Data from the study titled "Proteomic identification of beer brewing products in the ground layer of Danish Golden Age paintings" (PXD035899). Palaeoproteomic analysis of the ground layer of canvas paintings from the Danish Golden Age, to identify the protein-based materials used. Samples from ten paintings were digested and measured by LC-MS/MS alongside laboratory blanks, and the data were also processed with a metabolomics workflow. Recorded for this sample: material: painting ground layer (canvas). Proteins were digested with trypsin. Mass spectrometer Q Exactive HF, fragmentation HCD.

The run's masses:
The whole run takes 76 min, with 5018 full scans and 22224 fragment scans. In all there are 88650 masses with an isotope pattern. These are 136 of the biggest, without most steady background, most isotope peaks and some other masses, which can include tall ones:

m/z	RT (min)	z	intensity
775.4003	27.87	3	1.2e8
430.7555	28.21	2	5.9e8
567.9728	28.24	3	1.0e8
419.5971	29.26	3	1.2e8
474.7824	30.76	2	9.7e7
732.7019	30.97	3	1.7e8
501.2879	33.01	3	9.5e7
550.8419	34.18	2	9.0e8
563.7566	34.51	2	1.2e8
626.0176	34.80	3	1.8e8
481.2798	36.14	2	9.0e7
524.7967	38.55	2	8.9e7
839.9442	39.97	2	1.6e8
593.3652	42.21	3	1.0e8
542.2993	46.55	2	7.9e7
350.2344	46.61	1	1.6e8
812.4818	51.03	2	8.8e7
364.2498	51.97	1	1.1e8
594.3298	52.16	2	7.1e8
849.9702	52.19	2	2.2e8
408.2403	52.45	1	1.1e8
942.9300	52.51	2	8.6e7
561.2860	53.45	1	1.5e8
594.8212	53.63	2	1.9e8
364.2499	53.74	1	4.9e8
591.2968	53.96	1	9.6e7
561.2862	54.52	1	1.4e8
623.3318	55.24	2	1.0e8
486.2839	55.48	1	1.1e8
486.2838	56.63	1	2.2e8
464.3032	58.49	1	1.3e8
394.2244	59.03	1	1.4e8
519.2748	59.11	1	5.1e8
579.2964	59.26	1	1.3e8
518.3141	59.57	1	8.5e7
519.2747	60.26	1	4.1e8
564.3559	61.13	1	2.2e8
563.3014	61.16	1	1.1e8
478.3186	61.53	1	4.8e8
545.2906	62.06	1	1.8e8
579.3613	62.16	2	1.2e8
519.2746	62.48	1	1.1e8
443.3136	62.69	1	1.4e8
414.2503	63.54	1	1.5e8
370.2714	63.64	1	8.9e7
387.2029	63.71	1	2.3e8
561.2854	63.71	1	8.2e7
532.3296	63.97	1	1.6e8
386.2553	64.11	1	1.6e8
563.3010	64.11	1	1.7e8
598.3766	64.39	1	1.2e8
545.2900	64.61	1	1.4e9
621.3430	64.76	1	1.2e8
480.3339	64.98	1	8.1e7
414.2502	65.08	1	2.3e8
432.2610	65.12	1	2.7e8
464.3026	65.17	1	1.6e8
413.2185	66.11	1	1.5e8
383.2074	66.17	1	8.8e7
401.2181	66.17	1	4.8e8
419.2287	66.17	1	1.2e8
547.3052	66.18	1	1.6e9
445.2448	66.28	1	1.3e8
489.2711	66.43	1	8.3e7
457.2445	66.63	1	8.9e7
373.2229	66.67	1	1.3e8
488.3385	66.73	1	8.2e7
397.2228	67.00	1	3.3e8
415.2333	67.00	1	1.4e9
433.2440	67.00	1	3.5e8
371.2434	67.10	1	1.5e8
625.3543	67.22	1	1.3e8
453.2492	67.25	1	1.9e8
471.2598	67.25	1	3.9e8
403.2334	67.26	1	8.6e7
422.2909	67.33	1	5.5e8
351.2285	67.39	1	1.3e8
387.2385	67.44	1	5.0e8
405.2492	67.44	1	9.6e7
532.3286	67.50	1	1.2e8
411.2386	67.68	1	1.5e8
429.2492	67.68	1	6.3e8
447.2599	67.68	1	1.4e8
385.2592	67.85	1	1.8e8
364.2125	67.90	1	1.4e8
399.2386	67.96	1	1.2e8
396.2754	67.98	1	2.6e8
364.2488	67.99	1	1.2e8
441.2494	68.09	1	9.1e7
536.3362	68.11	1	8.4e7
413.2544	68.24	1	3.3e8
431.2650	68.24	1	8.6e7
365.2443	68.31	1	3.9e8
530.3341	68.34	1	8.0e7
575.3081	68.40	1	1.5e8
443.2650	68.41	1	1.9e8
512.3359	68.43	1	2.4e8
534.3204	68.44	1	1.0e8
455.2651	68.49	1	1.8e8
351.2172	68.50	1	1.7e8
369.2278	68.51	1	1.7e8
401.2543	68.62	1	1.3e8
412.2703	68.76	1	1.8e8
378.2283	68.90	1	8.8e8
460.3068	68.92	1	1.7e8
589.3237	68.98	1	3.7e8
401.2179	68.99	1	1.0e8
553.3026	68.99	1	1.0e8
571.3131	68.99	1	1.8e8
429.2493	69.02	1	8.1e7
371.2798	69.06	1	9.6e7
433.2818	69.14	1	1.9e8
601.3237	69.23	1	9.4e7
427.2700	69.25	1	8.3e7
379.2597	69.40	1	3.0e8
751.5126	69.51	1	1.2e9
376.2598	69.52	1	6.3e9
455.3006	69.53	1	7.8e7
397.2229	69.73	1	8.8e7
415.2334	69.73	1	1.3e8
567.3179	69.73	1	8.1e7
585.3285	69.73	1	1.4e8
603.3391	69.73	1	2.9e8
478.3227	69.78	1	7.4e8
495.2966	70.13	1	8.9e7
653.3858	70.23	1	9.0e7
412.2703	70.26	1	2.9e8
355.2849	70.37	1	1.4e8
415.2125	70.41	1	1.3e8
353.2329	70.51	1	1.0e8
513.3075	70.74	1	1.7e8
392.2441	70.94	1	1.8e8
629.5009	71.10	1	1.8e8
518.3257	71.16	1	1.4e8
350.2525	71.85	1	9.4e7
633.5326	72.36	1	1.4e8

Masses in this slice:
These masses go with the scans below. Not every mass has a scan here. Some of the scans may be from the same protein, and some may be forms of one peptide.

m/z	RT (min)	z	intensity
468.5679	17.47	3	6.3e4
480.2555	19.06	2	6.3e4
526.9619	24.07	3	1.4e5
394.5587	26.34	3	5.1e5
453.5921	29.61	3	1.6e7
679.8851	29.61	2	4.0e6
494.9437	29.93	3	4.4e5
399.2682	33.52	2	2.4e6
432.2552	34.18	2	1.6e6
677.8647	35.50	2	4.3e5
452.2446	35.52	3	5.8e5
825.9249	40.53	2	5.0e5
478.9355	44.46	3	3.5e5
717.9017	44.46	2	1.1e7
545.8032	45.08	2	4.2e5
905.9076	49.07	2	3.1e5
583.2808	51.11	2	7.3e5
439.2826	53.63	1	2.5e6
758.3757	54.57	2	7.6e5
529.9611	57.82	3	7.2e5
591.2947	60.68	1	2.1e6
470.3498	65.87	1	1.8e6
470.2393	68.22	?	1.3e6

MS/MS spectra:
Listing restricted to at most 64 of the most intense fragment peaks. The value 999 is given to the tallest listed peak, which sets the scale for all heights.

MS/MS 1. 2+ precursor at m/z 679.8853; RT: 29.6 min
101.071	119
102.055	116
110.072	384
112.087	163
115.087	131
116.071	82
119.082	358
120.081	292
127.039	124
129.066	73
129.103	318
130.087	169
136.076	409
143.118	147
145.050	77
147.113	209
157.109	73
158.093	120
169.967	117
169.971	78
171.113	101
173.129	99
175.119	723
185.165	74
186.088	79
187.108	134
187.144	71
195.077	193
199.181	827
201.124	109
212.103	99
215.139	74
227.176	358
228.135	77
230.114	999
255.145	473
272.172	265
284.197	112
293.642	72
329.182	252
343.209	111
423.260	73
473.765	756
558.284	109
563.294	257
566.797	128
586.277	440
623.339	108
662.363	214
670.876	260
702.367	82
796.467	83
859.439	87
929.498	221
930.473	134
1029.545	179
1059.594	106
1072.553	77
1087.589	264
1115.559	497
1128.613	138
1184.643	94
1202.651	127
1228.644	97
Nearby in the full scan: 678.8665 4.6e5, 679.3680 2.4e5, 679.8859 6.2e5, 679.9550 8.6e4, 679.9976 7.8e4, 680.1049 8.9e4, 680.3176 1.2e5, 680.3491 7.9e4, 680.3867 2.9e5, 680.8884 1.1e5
Peak labels: 175.12 (y1); 272.17 (y2); 343.21 (y3); 563.29 (y5); 473.77 (y9^2); 566.80 (y11^2); 623.34 (y12^2); 227.18 (b2); 284.20 (b3); 796.47 (b8); 1087.59 (b11); 1184.64 (b12); 157.11 (y1-H2O); 158.09 (y1-NH3); 255.15 (y2-NH3); 702.37 (y6-NH3); 929.50 (y9-NH3); 1115.56 (y11-NH3); 558.28 (y11-NH3^2); 1228.64 (y12-NH3); 199.18 (a2); 1059.59 (a11); 670.88 (parent-H2O^2); 143.12 (internal LG-CO); 171.11 (internal LG); 228.14 (internal GGL); 102.06 (immonium E); 112.09 (immonium R-NH3); 136.08 (immonium Y)
Proposed peptide: LLGEGGLRGYAPR
Probability correct: 99%
Protein: Heat shock protein 26 (HSP26, P15992, Saccharomyces cerevisiae)

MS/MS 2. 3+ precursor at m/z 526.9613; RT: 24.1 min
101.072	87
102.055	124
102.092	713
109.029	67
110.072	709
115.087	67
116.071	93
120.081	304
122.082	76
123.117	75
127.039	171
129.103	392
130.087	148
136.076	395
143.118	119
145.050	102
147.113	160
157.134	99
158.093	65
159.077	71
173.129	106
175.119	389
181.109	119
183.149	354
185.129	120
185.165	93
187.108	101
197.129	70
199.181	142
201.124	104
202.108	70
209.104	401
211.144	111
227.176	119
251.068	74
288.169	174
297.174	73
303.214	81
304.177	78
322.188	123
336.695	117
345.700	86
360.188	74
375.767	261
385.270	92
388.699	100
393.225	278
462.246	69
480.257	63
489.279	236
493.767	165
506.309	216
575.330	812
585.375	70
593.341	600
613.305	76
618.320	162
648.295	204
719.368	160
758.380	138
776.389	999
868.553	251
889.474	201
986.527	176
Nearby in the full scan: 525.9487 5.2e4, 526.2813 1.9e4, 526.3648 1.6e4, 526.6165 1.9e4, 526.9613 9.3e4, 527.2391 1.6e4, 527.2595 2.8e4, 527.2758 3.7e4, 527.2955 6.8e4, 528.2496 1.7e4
Peak labels: 147.11 (y1); 303.21 (y2); 489.28 (y4); 618.32 (y5); 719.37 (y6); 360.19 (y6^2); 776.39 (y7); 388.70 (y7^2); 889.47 (y8); 986.53 (y9); 493.77 (y9^2); 209.10 (b2); 322.19 (b3); 393.23 (b4); 506.31 (b5); 593.34 (b6); 297.17 (b6^2); 345.70 (b7^2); 129.10 (y1-H2O); 130.09 (y1-NH3); 758.38 (y7-H2O); 304.18 (b3-H2O); 575.33 (b6-H2O); 288.17 (b6-H2O^2); 336.70 (b7-H2O^2); 181.11 (a2); 157.13 (internal AL-CO); 159.08 (internal GT); 173.13 (internal LS-CO); 183.15 (internal PI-CO); 185.13 (internal AL); 201.12 (internal LS); 211.14 (internal PI); 102.06 (immonium E); 110.07 (immonium H)
Proposed peptide: HALALSPIGTEGERK
Probability correct: 99%
Protein: Putative glucokinase-2 (EMI2, Q04409, Saccharomyces cerevisiae)

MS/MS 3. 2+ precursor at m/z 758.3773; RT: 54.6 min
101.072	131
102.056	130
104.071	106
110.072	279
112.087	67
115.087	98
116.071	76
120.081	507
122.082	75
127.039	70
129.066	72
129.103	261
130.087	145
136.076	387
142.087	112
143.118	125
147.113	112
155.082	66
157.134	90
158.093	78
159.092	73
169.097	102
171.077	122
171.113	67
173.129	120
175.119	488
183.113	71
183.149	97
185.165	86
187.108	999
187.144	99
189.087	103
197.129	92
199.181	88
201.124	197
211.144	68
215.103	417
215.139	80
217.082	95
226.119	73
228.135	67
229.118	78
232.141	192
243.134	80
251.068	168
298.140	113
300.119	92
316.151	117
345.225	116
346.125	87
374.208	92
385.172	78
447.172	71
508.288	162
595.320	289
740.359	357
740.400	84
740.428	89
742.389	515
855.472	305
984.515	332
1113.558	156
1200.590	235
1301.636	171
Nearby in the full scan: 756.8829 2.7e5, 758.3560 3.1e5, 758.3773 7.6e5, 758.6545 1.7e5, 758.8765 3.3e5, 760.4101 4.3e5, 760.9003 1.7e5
Peak labels: 175.12 (y1); 232.14 (y2); 345.23 (y3); 508.29 (y4); 595.32 (y5); 742.39 (y6); 855.47 (y7); 984.52 (y8); 1113.56 (y9); 1200.59 (y10); 1301.64 (y11); 215.10 (b2); 316.15 (b3); 158.09 (y1-NH3); 298.14 (b3-H2O); 385.17 (b4-H2O); 187.11 (a2); 143.12 (internal LG-CO); 171.08 (internal TS-H2O); 171.11 (internal LG); 173.13 (internal VT-CO); 183.11 (internal VT-H2O); 189.09 (internal TS); 201.12 (internal VT); 215.14 (internal EL-CO); 217.08 (internal SE); 243.13 (internal EL); 346.13 (internal SEE); 447.17 (internal TSEE); 102.06 (immonium E); 112.09 (immonium R-NH3); 120.08 (immonium F); 136.08 (immonium Y)
Proposed peptide: DVTSEELFSYLGR
Probability correct: 99%
Protein: Putative glucokinase-2 (EMI2, Q04409, Saccharomyces cerevisiae)

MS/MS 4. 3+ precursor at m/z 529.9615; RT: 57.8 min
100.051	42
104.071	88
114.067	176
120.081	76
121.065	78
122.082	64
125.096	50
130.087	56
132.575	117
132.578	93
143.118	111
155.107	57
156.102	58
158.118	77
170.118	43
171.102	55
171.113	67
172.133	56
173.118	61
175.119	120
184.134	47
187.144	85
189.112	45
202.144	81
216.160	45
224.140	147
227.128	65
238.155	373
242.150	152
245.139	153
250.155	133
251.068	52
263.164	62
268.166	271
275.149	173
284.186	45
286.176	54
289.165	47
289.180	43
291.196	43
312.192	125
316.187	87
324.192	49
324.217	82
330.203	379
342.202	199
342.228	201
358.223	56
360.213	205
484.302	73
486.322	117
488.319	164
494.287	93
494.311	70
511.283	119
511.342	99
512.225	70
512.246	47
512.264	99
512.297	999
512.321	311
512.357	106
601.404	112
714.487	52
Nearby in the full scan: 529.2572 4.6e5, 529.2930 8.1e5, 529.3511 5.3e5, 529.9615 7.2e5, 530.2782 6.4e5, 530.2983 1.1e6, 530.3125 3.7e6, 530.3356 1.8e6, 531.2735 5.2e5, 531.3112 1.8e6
Peak labels: no ion series assigned
Proposed peptide: none found

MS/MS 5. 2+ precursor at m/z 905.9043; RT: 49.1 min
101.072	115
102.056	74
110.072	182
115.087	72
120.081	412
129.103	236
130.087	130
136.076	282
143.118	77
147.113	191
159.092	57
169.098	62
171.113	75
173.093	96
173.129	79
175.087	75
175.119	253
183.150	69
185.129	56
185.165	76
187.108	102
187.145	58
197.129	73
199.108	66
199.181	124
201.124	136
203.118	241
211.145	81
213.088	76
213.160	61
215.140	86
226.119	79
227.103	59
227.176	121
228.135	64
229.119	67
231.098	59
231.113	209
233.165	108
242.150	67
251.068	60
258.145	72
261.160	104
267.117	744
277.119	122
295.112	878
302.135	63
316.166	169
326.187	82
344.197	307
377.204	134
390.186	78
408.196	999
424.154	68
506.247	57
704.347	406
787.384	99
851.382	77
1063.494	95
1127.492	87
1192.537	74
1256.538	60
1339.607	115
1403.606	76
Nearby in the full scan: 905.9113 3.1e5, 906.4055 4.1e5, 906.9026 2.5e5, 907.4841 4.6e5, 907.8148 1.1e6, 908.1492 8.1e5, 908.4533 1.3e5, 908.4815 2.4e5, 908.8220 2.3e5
Peak labels: 147.11 (y1); 377.20 (y3); 506.25 (y4); 704.35 (y6); 851.38 (y7); 1127.49 (y9); 1256.54 (y10); 1403.61 (y11); 295.11 (b2); 408.20 (b3); 129.10 (y1-H2O); 130.09 (y1-NH3); 258.15 (y2-H2O); 787.38 (y7-CH4SO); 1063.49 (y9-CH4SO); 1192.54 (y10-CH4SO); 1339.61 (y11-CH4SO); 231.11 (b2-CH4SO); 344.20 (b3-CH4SO); 390.19 (b3-H2O); 267.12 (a2); 171.11 (internal PT-CO); 199.11 (internal PT); 213.09 (internal TE-H2O); 231.10 (internal TE); 233.17 (internal FL-CO); 261.16 (internal FL); 277.12 (internal FE); 424.15 (internal FEM[Oxidation]); 102.06 (immonium E); 120.08 (immonium F)
Proposed peptide: M[Oxidation]FLFEFEM[Oxidation]PTETEK
Probability correct: 99%
Protein: Probable circularly permuted 1,3-beta-glucanase YJL171C (TOH1, P46992, Saccharomyces cerevisiae)

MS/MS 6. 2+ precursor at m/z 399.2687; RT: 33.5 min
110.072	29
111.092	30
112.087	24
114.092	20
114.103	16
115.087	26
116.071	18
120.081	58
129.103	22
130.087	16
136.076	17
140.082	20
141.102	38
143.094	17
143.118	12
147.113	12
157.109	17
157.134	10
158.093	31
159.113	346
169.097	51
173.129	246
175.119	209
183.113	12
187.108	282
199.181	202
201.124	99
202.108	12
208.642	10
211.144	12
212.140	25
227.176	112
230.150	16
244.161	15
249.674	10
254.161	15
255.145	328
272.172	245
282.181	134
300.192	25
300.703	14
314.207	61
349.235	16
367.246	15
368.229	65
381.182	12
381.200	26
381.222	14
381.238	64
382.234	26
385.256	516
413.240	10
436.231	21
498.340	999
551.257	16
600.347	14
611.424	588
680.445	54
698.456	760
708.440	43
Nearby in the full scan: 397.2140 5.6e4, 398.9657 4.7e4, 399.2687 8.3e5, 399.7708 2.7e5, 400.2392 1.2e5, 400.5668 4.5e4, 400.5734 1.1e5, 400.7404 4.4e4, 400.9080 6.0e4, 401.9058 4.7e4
Peak labels: 175.12 (y1); 385.26 (y3); 498.34 (y4); 249.67 (y4^2); 611.42 (y5); 698.46 (y6); 187.11 (b2); 300.19 (b3); 157.11 (y1-H2O); 158.09 (y1-NH3); 367.25 (y3-H2O); 368.23 (y3-NH3); 680.45 (y6-H2O); 169.10 (b2-H2O); 282.18 (b3-H2O); 159.11 (a2); 173.13 (internal SL-CO); 183.11 (internal SL-H2O); 199.18 (internal LL-CO); 201.12 (internal SL); 211.14 (internal LP); 227.18 (internal LL); 314.21 (internal SLL); 112.09 (immonium R-NH3)
Proposed peptide: VSLLPLR
Probability correct: 75%
Protein: Autophagy related 2A (ATG2A, F1N0I5, Bos taurus), if the peptide is right

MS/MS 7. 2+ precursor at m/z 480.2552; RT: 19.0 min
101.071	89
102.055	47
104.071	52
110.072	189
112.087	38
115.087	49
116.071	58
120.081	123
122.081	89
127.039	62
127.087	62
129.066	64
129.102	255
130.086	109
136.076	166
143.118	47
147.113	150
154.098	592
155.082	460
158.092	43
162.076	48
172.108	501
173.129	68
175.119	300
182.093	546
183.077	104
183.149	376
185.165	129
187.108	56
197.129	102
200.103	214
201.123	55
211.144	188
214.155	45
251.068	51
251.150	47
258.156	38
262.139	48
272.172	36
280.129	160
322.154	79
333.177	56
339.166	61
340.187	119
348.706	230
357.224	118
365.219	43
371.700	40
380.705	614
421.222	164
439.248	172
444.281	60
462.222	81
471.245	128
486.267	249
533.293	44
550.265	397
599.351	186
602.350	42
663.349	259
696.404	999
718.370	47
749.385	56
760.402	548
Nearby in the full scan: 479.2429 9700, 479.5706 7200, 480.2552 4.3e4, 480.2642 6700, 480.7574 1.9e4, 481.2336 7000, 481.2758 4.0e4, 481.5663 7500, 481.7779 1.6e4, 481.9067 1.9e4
Peak labels: 175.12 (y1); 322.15 (y2); 421.22 (y3); 550.27 (y4); 663.35 (y5); 760.40 (y6); 380.71 (y6^2); 200.10 (b2); 158.09 (y1-NH3); 258.16 (y2-CH4SO); 357.22 (y3-CH4SO); 486.27 (y4-CH4SO); 599.35 (y5-CH4SO); 696.40 (y6-CH4SO); 348.71 (y6-CH4SO^2); 371.70 (y6-H2O^2); 182.09 (b2-H2O); 183.08 (b2-NH3); 280.13 (b3-NH3); 101.07 (a1); 172.11 (a2); 471.25 (parent-H2O^2); 340.19 (internal PLE); 102.06 (immonium E); 112.09 (immonium R-NH3)
Proposed peptide: QAPLEVM[Oxidation]R
Probability correct: 95%
Protein: Bifunctional inhibitor/plant lipid transfer protein/seed storage helical domain-containing protein (CFC21_055370, A0A9R1GEY7, Triticum aestivum)

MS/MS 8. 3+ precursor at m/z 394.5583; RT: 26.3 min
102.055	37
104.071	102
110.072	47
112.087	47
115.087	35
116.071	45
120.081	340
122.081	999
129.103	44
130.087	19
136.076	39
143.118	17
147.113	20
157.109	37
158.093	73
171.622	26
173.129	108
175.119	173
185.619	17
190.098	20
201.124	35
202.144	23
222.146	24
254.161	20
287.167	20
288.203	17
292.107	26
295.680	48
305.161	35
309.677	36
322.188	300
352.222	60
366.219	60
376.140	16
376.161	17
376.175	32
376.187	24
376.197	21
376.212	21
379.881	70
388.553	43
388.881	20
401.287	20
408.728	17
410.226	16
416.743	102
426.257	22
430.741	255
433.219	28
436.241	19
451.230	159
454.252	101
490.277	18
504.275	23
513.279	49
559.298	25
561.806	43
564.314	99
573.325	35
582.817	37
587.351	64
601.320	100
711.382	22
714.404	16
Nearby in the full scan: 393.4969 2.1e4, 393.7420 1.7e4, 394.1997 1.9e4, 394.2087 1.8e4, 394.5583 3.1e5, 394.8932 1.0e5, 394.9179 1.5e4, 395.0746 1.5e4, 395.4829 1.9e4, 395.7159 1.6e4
Peak labels: 175.12 (y1); 322.19 (y2); 451.23 (y3); 564.31 (y4); 711.38 (y5); 513.28 (y8^2); 157.11 (b2^2); 185.62 (b3^2); 309.68 (b5^2); 366.22 (b6^2); 430.74 (b7^2); 504.28 (b8^2); 158.09 (y1-NH3); 305.16 (y2-NH3); 433.22 (y3-H2O); 352.22 (b3-H2O); 454.25 (b4-NH3); 601.32 (b5-NH3); 714.40 (b6-NH3); 388.55 (parent-H2O^3); 388.88 (parent-NH3^3); 102.06 (immonium E); 112.09 (immonium R-NH3); 120.08 (immonium F)
Proposed peptide: RRGTFLEFR
Probability correct: 99%
Protein: Phosphomannomutase (SEC53, P07283, Saccharomyces cerevisiae)

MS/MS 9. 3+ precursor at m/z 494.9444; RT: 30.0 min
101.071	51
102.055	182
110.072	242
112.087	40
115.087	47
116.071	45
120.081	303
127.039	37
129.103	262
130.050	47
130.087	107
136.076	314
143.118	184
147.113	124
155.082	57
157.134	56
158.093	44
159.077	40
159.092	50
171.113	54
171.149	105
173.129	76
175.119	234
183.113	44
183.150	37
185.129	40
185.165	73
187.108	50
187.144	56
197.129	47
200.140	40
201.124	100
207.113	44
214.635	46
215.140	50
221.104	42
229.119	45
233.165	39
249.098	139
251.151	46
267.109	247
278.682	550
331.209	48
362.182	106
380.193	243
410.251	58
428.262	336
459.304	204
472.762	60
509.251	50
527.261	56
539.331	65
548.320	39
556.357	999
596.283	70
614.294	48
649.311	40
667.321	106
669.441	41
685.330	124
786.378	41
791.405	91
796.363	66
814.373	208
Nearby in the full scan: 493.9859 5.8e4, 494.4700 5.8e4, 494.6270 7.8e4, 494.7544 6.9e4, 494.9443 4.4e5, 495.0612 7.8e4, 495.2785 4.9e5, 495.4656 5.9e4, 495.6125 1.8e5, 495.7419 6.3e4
Peak labels: 147.11 (y1); 459.30 (y4); 556.36 (y5); 278.68 (y5^2); 669.44 (y6); 267.11 (b2); 380.19 (b3); 527.26 (b4); 614.29 (b5); 685.33 (b6); 814.37 (b7); 129.10 (y1-H2O); 130.09 (y1-NH3); 539.33 (y5-NH3); 249.10 (b2-H2O); 362.18 (b3-H2O); 509.25 (b4-H2O); 596.28 (b5-H2O); 667.32 (b6-H2O); 796.36 (b7-H2O); 102.06 (a1); 786.38 (a7); 155.08 (internal PG); 159.08 (internal SA); 251.15 (internal HI); 410.25 (internal PGVR); 110.07 (immonium H); 112.09 (immonium R-NH3); 120.08 (immonium F)
Proposed peptide: EHIFSAEIPGVRK
Probability correct: 99%
Protein: SHSP domain-containing protein (CFC21_108261, A0A9R1MHZ3, Triticum aestivum)

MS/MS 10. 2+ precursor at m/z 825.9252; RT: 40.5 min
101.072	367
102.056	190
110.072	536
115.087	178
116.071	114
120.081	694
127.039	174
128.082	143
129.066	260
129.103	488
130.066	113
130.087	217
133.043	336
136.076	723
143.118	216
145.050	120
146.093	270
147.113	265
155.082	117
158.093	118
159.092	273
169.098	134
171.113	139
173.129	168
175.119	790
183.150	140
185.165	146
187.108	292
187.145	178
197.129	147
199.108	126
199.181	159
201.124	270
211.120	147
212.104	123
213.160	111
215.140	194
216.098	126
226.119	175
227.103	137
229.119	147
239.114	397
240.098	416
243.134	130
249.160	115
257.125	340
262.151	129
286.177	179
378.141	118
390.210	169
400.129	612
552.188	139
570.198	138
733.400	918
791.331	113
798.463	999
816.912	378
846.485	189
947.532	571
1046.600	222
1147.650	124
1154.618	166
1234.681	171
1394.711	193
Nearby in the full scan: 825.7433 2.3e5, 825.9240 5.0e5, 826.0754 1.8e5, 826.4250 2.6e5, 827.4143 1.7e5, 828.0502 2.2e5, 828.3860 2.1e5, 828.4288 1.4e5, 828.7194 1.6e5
Peak labels: 175.12 (y1); 262.15 (y2); 390.21 (y3); 733.40 (y6); 846.49 (y7); 947.53 (y8); 1046.60 (y9); 1147.65 (y10); 1234.68 (y11); 1394.71 (y12); 257.13 (b2); 158.09 (y1-NH3); 239.11 (b2-H2O); 240.10 (b2-NH3); 400.13 (b3-NH3); 101.07 (a1); 816.91 (parent-H2O^2); 173.13 (internal TV-CO); 187.15 (internal TL-CO); 197.13 (internal TL-H2O); 201.12 (internal TV); 215.14 (internal TL); 216.10 (internal QS); 120.08 (immonium F); 133.04 (immonium C(cam))
Proposed peptide: QQC[Carbamidomethyl]STVTLPFVQSR
Probability correct: 99%
Protein: Bifunctional inhibitor/plant lipid transfer protein/seed storage helical domain-containing protein (CFC21_055370, A0A9R1GEY7, Triticum aestivum)

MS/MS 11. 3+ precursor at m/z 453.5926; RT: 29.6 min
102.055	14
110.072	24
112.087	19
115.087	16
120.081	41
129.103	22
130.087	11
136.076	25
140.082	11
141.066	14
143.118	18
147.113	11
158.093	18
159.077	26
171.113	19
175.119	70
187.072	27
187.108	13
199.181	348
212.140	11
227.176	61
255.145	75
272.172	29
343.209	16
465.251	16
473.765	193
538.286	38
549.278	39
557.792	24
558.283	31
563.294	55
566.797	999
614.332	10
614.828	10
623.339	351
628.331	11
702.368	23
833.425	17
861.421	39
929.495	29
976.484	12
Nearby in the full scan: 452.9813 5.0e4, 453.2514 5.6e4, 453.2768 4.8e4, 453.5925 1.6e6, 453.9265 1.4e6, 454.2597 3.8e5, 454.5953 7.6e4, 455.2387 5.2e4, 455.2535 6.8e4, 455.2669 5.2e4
The same neutral mass as scan 1, in a different charge state and at about the same time. Recurring here: that scan's b2, y1, y2, y3, y5, y9^2, y11^2 and y12^2.
Peak labels: 175.12 (y1); 272.17 (y2); 343.21 (y3); 563.29 (y5); 473.77 (y9^2); 538.29 (y10^2); 566.80 (y11^2); 623.34 (y12^2); 227.18 (b2); 158.09 (y1-NH3); 255.15 (y2-NH3); 702.37 (y6-NH3); 929.50 (y9-NH3); 465.25 (y9-NH3^2); 557.79 (y11-H2O^2); 558.28 (y11-NH3^2); 614.33 (y12-H2O^2); 614.83 (y12-NH3^2); 199.18 (a2); 143.12 (internal LG-CO); 159.08 (internal GE-CO); 171.11 (internal LG); 187.07 (internal GE); 102.06 (immonium E); 112.09 (immonium R-NH3); 136.08 (immonium Y)
Proposed peptide: LLGEGGLRGYAPR
Probability correct: 99%
Protein: Heat shock protein 26 (HSP26, P15992, Saccharomyces cerevisiae)

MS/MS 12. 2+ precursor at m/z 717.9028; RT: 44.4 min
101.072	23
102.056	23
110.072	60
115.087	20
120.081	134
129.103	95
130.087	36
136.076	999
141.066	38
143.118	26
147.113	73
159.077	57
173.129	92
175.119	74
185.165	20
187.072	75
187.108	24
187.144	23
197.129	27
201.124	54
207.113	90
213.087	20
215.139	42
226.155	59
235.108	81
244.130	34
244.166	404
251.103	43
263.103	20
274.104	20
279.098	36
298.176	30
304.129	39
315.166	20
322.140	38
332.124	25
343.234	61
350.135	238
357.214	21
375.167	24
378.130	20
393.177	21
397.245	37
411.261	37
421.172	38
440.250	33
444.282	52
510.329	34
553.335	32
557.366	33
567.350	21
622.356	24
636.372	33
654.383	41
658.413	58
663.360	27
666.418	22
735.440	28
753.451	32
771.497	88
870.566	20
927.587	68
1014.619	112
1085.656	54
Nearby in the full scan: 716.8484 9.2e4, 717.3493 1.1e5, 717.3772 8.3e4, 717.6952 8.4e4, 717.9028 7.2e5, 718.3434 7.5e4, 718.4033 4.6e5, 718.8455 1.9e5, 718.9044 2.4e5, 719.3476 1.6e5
Peak labels: 147.11 (y1); 244.17 (y2); 343.23 (y3); 444.28 (y4); 557.37 (y5); 658.41 (y6); 771.50 (y7); 870.57 (y8); 927.59 (y9); 1014.62 (y10); 1085.66 (y11); 187.07 (b2); 350.14 (b3); 421.17 (b4); 129.10 (y1-H2O); 130.09 (y1-NH3); 226.16 (y2-H2O); 332.12 (b3-H2O); 159.08 (a2); 322.14 (a3); 393.18 (a4); 173.13 (internal TV-CO); 187.14 (internal LT-CO); 197.13 (internal VP); 201.12 (internal TV); 207.11 (internal YA-CO); 215.14 (internal LT); 235.11 (internal YA); 244.13 (internal SGV); 251.10 (internal DY-CO); 279.10 (internal DY); 298.18 (internal TVP); 315.17 (internal ASGV); 357.21 (internal SGVL); 411.26 (internal LTVP); 136.08 (immonium Y)
Proposed peptide: ADYASGVLTLTVPK
Probability correct: 99%
Protein: a variant or close relative of Heat shock protein 26 (HSP26, P15992, Saccharomyces cerevisiae)

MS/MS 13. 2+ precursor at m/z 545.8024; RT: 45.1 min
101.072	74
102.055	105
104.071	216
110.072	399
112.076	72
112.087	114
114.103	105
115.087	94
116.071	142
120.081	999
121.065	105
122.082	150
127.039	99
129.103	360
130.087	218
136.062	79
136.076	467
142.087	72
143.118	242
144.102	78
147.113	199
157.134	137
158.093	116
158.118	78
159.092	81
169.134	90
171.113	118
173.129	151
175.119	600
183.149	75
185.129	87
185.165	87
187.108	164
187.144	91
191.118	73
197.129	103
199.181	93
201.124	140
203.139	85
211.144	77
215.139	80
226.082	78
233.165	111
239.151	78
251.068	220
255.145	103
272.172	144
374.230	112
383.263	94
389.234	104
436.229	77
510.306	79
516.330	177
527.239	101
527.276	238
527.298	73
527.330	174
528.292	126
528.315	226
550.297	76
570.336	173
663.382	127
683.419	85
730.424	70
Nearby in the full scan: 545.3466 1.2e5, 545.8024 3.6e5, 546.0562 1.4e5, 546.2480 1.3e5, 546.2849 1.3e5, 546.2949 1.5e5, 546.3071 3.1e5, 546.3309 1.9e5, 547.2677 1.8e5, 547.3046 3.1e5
Peak labels: 175.12 (y1); 550.30 (y4); 663.38 (y5); 158.09 (y1-NH3); 226.08 (b2-H2O); 102.06 (a1); 112.09 (immonium R-NH3); 120.08 (immonium F)
Proposed peptide: ENALLEFVR
Probability correct: 90%
Protein: Cysteine proteinase inhibitor (TaMDC1, A0A9R1JM92, Triticum aestivum)

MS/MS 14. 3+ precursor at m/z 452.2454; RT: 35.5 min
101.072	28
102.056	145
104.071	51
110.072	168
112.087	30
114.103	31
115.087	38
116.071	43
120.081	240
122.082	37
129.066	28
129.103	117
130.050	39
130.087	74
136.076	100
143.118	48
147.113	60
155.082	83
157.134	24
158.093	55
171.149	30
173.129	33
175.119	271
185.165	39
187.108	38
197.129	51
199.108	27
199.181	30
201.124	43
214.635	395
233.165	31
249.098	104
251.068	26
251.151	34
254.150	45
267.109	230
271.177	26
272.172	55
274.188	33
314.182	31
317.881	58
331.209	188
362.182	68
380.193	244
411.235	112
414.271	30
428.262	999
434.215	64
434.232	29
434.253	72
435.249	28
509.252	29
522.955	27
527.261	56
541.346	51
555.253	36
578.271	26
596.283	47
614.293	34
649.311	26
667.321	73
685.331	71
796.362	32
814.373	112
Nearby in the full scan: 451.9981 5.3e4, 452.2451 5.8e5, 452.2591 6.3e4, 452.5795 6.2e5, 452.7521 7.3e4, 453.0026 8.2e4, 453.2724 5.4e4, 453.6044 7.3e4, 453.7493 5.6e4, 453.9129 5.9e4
Relative to scan 9, the neutral mass is about 128.10 Da lighter. Recurring here: that scan's b2, b3, b4, b5, b6 and b7. Shifted by that mass, divided by the ion's charge: scan 9's y4 to 331.21 (y3 here), y5 to 428.26 (y4 here), y5^2 to 214.64 (y4^2 here), y6 to 541.35 (y5 here).
Peak labels: 175.12 (y1); 274.19 (y2); 331.21 (y3); 428.26 (y4); 214.64 (y4^2); 541.35 (y5); 271.18 (y5^2); 267.11 (b2); 380.19 (b3); 527.26 (b4); 614.29 (b5); 685.33 (b6); 814.37 (b7); 158.09 (y1-NH3); 314.18 (y3-NH3); 411.24 (y4-NH3); 249.10 (b2-H2O); 362.18 (b3-H2O); 509.25 (b4-H2O); 596.28 (b5-H2O); 667.32 (b6-H2O); 796.36 (b7-H2O); 102.06 (a1); 155.08 (internal PG); 251.15 (internal HI); 254.15 (internal PGV); 110.07 (immonium H); 112.09 (immonium R-NH3); 120.08 (immonium F)
Proposed peptide: EHIFSAEIPGVR
Probability correct: 99%
Protein: SHSP domain-containing protein (CFC21_108261, A0A9R1MHZ3, Triticum aestivum)

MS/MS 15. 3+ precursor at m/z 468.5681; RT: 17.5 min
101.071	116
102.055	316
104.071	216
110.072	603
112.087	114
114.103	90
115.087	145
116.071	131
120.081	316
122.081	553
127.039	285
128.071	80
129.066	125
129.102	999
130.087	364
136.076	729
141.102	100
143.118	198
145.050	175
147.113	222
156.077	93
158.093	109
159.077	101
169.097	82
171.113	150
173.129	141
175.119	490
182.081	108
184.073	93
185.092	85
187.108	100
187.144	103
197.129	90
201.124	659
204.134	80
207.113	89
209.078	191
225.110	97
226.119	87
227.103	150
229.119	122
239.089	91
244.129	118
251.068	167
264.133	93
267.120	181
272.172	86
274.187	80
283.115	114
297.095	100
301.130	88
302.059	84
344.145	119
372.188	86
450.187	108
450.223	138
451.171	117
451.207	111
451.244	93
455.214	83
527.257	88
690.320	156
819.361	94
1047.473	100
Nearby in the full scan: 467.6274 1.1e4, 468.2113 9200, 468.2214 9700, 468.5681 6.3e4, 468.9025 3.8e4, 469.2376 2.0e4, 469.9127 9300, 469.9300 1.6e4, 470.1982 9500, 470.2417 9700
Peak labels: 147.11 (y1); 527.26 (y4); 264.13 (y4^2); 690.32 (y5); 819.36 (y6); 1047.47 (y8); 244.13 (b2); 129.10 (y1-H2O); 130.09 (y1-NH3); 372.19 (y3-H2O); 226.12 (b2-H2O); 227.10 (b2-NH3); 455.21 (b4-NH3); 344.15 (internal DID); 101.07 (immonium Q); 102.06 (immonium E); 110.07 (immonium H); 136.08 (immonium Y)
Proposed peptide: KDIDIEYHQN[Deamidated]K
Probability correct: 60%
Competing matches: KDIDIEYHQ[Deamidated]NK (prob. 35%)
Protein: Heat shock protein 26 (HSP26, P15992, Saccharomyces cerevisiae)

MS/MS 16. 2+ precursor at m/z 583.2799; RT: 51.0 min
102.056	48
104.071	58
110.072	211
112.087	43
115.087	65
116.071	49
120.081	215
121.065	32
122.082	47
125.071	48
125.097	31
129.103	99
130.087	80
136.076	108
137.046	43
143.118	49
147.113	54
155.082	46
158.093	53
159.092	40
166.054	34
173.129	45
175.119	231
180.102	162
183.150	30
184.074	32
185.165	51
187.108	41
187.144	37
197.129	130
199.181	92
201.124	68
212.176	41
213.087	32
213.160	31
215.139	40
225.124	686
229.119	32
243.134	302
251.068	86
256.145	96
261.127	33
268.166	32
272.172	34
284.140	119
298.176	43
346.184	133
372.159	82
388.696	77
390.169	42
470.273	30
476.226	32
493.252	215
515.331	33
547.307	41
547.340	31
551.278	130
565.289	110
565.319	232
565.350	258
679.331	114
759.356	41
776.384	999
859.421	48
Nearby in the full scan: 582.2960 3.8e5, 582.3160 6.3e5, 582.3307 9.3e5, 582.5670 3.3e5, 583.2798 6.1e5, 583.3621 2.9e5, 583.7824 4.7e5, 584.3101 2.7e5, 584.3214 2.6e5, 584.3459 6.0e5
Peak labels: 175.12 (y1); 346.18 (y4); 493.25 (y5); 679.33 (y6); 776.38 (y7); 388.70 (y7^2); 243.13 (b2); 390.17 (b3); 158.09 (y1-NH3); 476.23 (y5-NH3); 759.36 (y7-NH3); 859.42 (y8-CH4SO); 225.12 (b2-H2O); 372.16 (b3-H2O); 102.06 (a1); 215.14 (a2); 551.28 (parent-CH4SO^2); 256.15 (internal PW-CO); 261.13 (internal LM[Oxidation]); 284.14 (internal PW); 112.09 (immonium R-NH3); 120.08 (immonium F); 159.09 (immonium W)
Proposed peptide: [Acetyl]-SLM[Oxidation]PWFGGGR
Probability correct: 95%
Protein: SHSP domain-containing protein (CFC21_108261, A0A9R1MHZ3, Triticum aestivum)

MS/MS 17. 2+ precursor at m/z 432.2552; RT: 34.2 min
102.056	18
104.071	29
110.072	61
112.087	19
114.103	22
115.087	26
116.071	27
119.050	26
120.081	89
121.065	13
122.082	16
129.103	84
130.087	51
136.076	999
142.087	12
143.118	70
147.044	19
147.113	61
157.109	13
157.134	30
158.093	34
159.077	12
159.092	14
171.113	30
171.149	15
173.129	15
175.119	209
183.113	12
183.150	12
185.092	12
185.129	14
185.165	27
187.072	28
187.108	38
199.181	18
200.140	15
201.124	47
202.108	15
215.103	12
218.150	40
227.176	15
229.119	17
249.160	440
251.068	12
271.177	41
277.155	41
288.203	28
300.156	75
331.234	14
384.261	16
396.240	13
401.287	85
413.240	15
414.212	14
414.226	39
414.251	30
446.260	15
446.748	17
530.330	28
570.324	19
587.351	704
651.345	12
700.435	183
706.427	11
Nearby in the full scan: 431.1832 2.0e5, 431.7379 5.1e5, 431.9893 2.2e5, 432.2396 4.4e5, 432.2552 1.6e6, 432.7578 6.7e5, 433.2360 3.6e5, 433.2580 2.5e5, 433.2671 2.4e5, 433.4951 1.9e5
Peak labels: 175.12 (y1); 288.20 (y2); 401.29 (y3); 530.33 (y4); 587.35 (y5); 700.44 (y6); 277.16 (b2); 157.11 (y1-H2O); 158.09 (y1-NH3); 271.18 (y2-NH3); 384.26 (y3-NH3); 570.32 (y5-NH3); 249.16 (a2); 143.12 (internal LG-CO); 159.08 (internal GE-CO); 171.11 (internal LG); 187.07 (internal GE); 199.18 (internal LL-CO); 227.18 (internal LL); 300.16 (internal LGE); 413.24 (internal LGEL); 102.06 (immonium E); 112.09 (immonium R-NH3); 136.08 (immonium Y)
Proposed peptide: YLGELLR
Probability correct: 98%
Protein: Putative glucokinase-2 (EMI2, Q04409, Saccharomyces cerevisiae) (or a close relative)

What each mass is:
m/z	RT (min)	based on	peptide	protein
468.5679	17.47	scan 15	KDIDIEYHQN[Deamidated]K (site uncertain)	HSP26
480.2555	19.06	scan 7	QAPLEVM[Oxidation]R	Bifunctional inhibitor/plant lipid transfer protein/seed storage helical domain-containing protein (A0A9R1GEY7)
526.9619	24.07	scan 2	HALALSPIGTEGERK	EMI2
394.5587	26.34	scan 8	RRGTFLEFR	SEC53
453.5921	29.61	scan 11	LLGEGGLRGYAPR	HSP26
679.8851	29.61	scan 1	LLGEGGLRGYAPR	HSP26
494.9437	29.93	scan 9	EHIFSAEIPGVRK	SHSP domain-containing protein (A0A9R1MHZ3)
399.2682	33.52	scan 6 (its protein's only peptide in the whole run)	VSLLPLR (uncertain)	ATG2A, if the peptide is right (rests on one peptide)
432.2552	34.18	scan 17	YLGELLR	EMI2 (or a close relative)
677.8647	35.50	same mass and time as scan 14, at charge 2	EHIFSAEIPGVR	SHSP domain-containing protein (A0A9R1MHZ3)
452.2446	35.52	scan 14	EHIFSAEIPGVR	SHSP domain-containing protein (A0A9R1MHZ3)
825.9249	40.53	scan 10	QQC[Carbamidomethyl]STVTLPFVQSR	Bifunctional inhibitor/plant lipid transfer protein/seed storage helical domain-containing protein (A0A9R1GEY7)
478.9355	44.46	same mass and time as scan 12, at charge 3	ADYASGVLTLTVPK	a variant or close relative of HSP26
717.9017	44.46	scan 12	ADYASGVLTLTVPK	a variant or close relative of HSP26
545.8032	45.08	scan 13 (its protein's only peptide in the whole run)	ENALLEFVR	TaMDC1 (rests on one peptide)
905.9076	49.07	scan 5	M[Oxidation]FLFEFEM[Oxidation]PTETEK	TOH1
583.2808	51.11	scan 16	[Acetyl]-SLM[Oxidation]PWFGGGR	SHSP domain-containing protein (A0A9R1MHZ3)
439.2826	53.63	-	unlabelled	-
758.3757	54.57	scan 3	DVTSEELFSYLGR	EMI2
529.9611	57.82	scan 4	unlabelled	-
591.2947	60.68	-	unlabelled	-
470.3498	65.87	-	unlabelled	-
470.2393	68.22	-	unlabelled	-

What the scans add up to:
- Scans 1, 11, 12 and 15: 3 peptides of Heat shock protein 26 (HSP26, P15992, Saccharomyces cerevisiae) or of its close relatives.
- Scans 2, 3 and 17: 3 peptides of Putative glucokinase-2 (EMI2, Q04409, Saccharomyces cerevisiae). These scans cover residues 122-134, 330-336 and 465-479 of its 500 residues. 1 of the peptides could also come from a close relative.
- Scans 7 and 10: 2 peptides of Bifunctional inhibitor/plant lipid transfer protein/seed storage helical domain-containing protein (CFC21_055370, A0A9R1GEY7, Triticum aestivum). These scans cover residues 55-68 and 122-129 of its 157 residues.
- Scans 9, 14 and 16: 3 peptides of SHSP domain-containing protein (CFC21_108261, A0A9R1MHZ3, Triticum aestivum). These scans cover residues 2-11 and 62-74 of its 160 residues.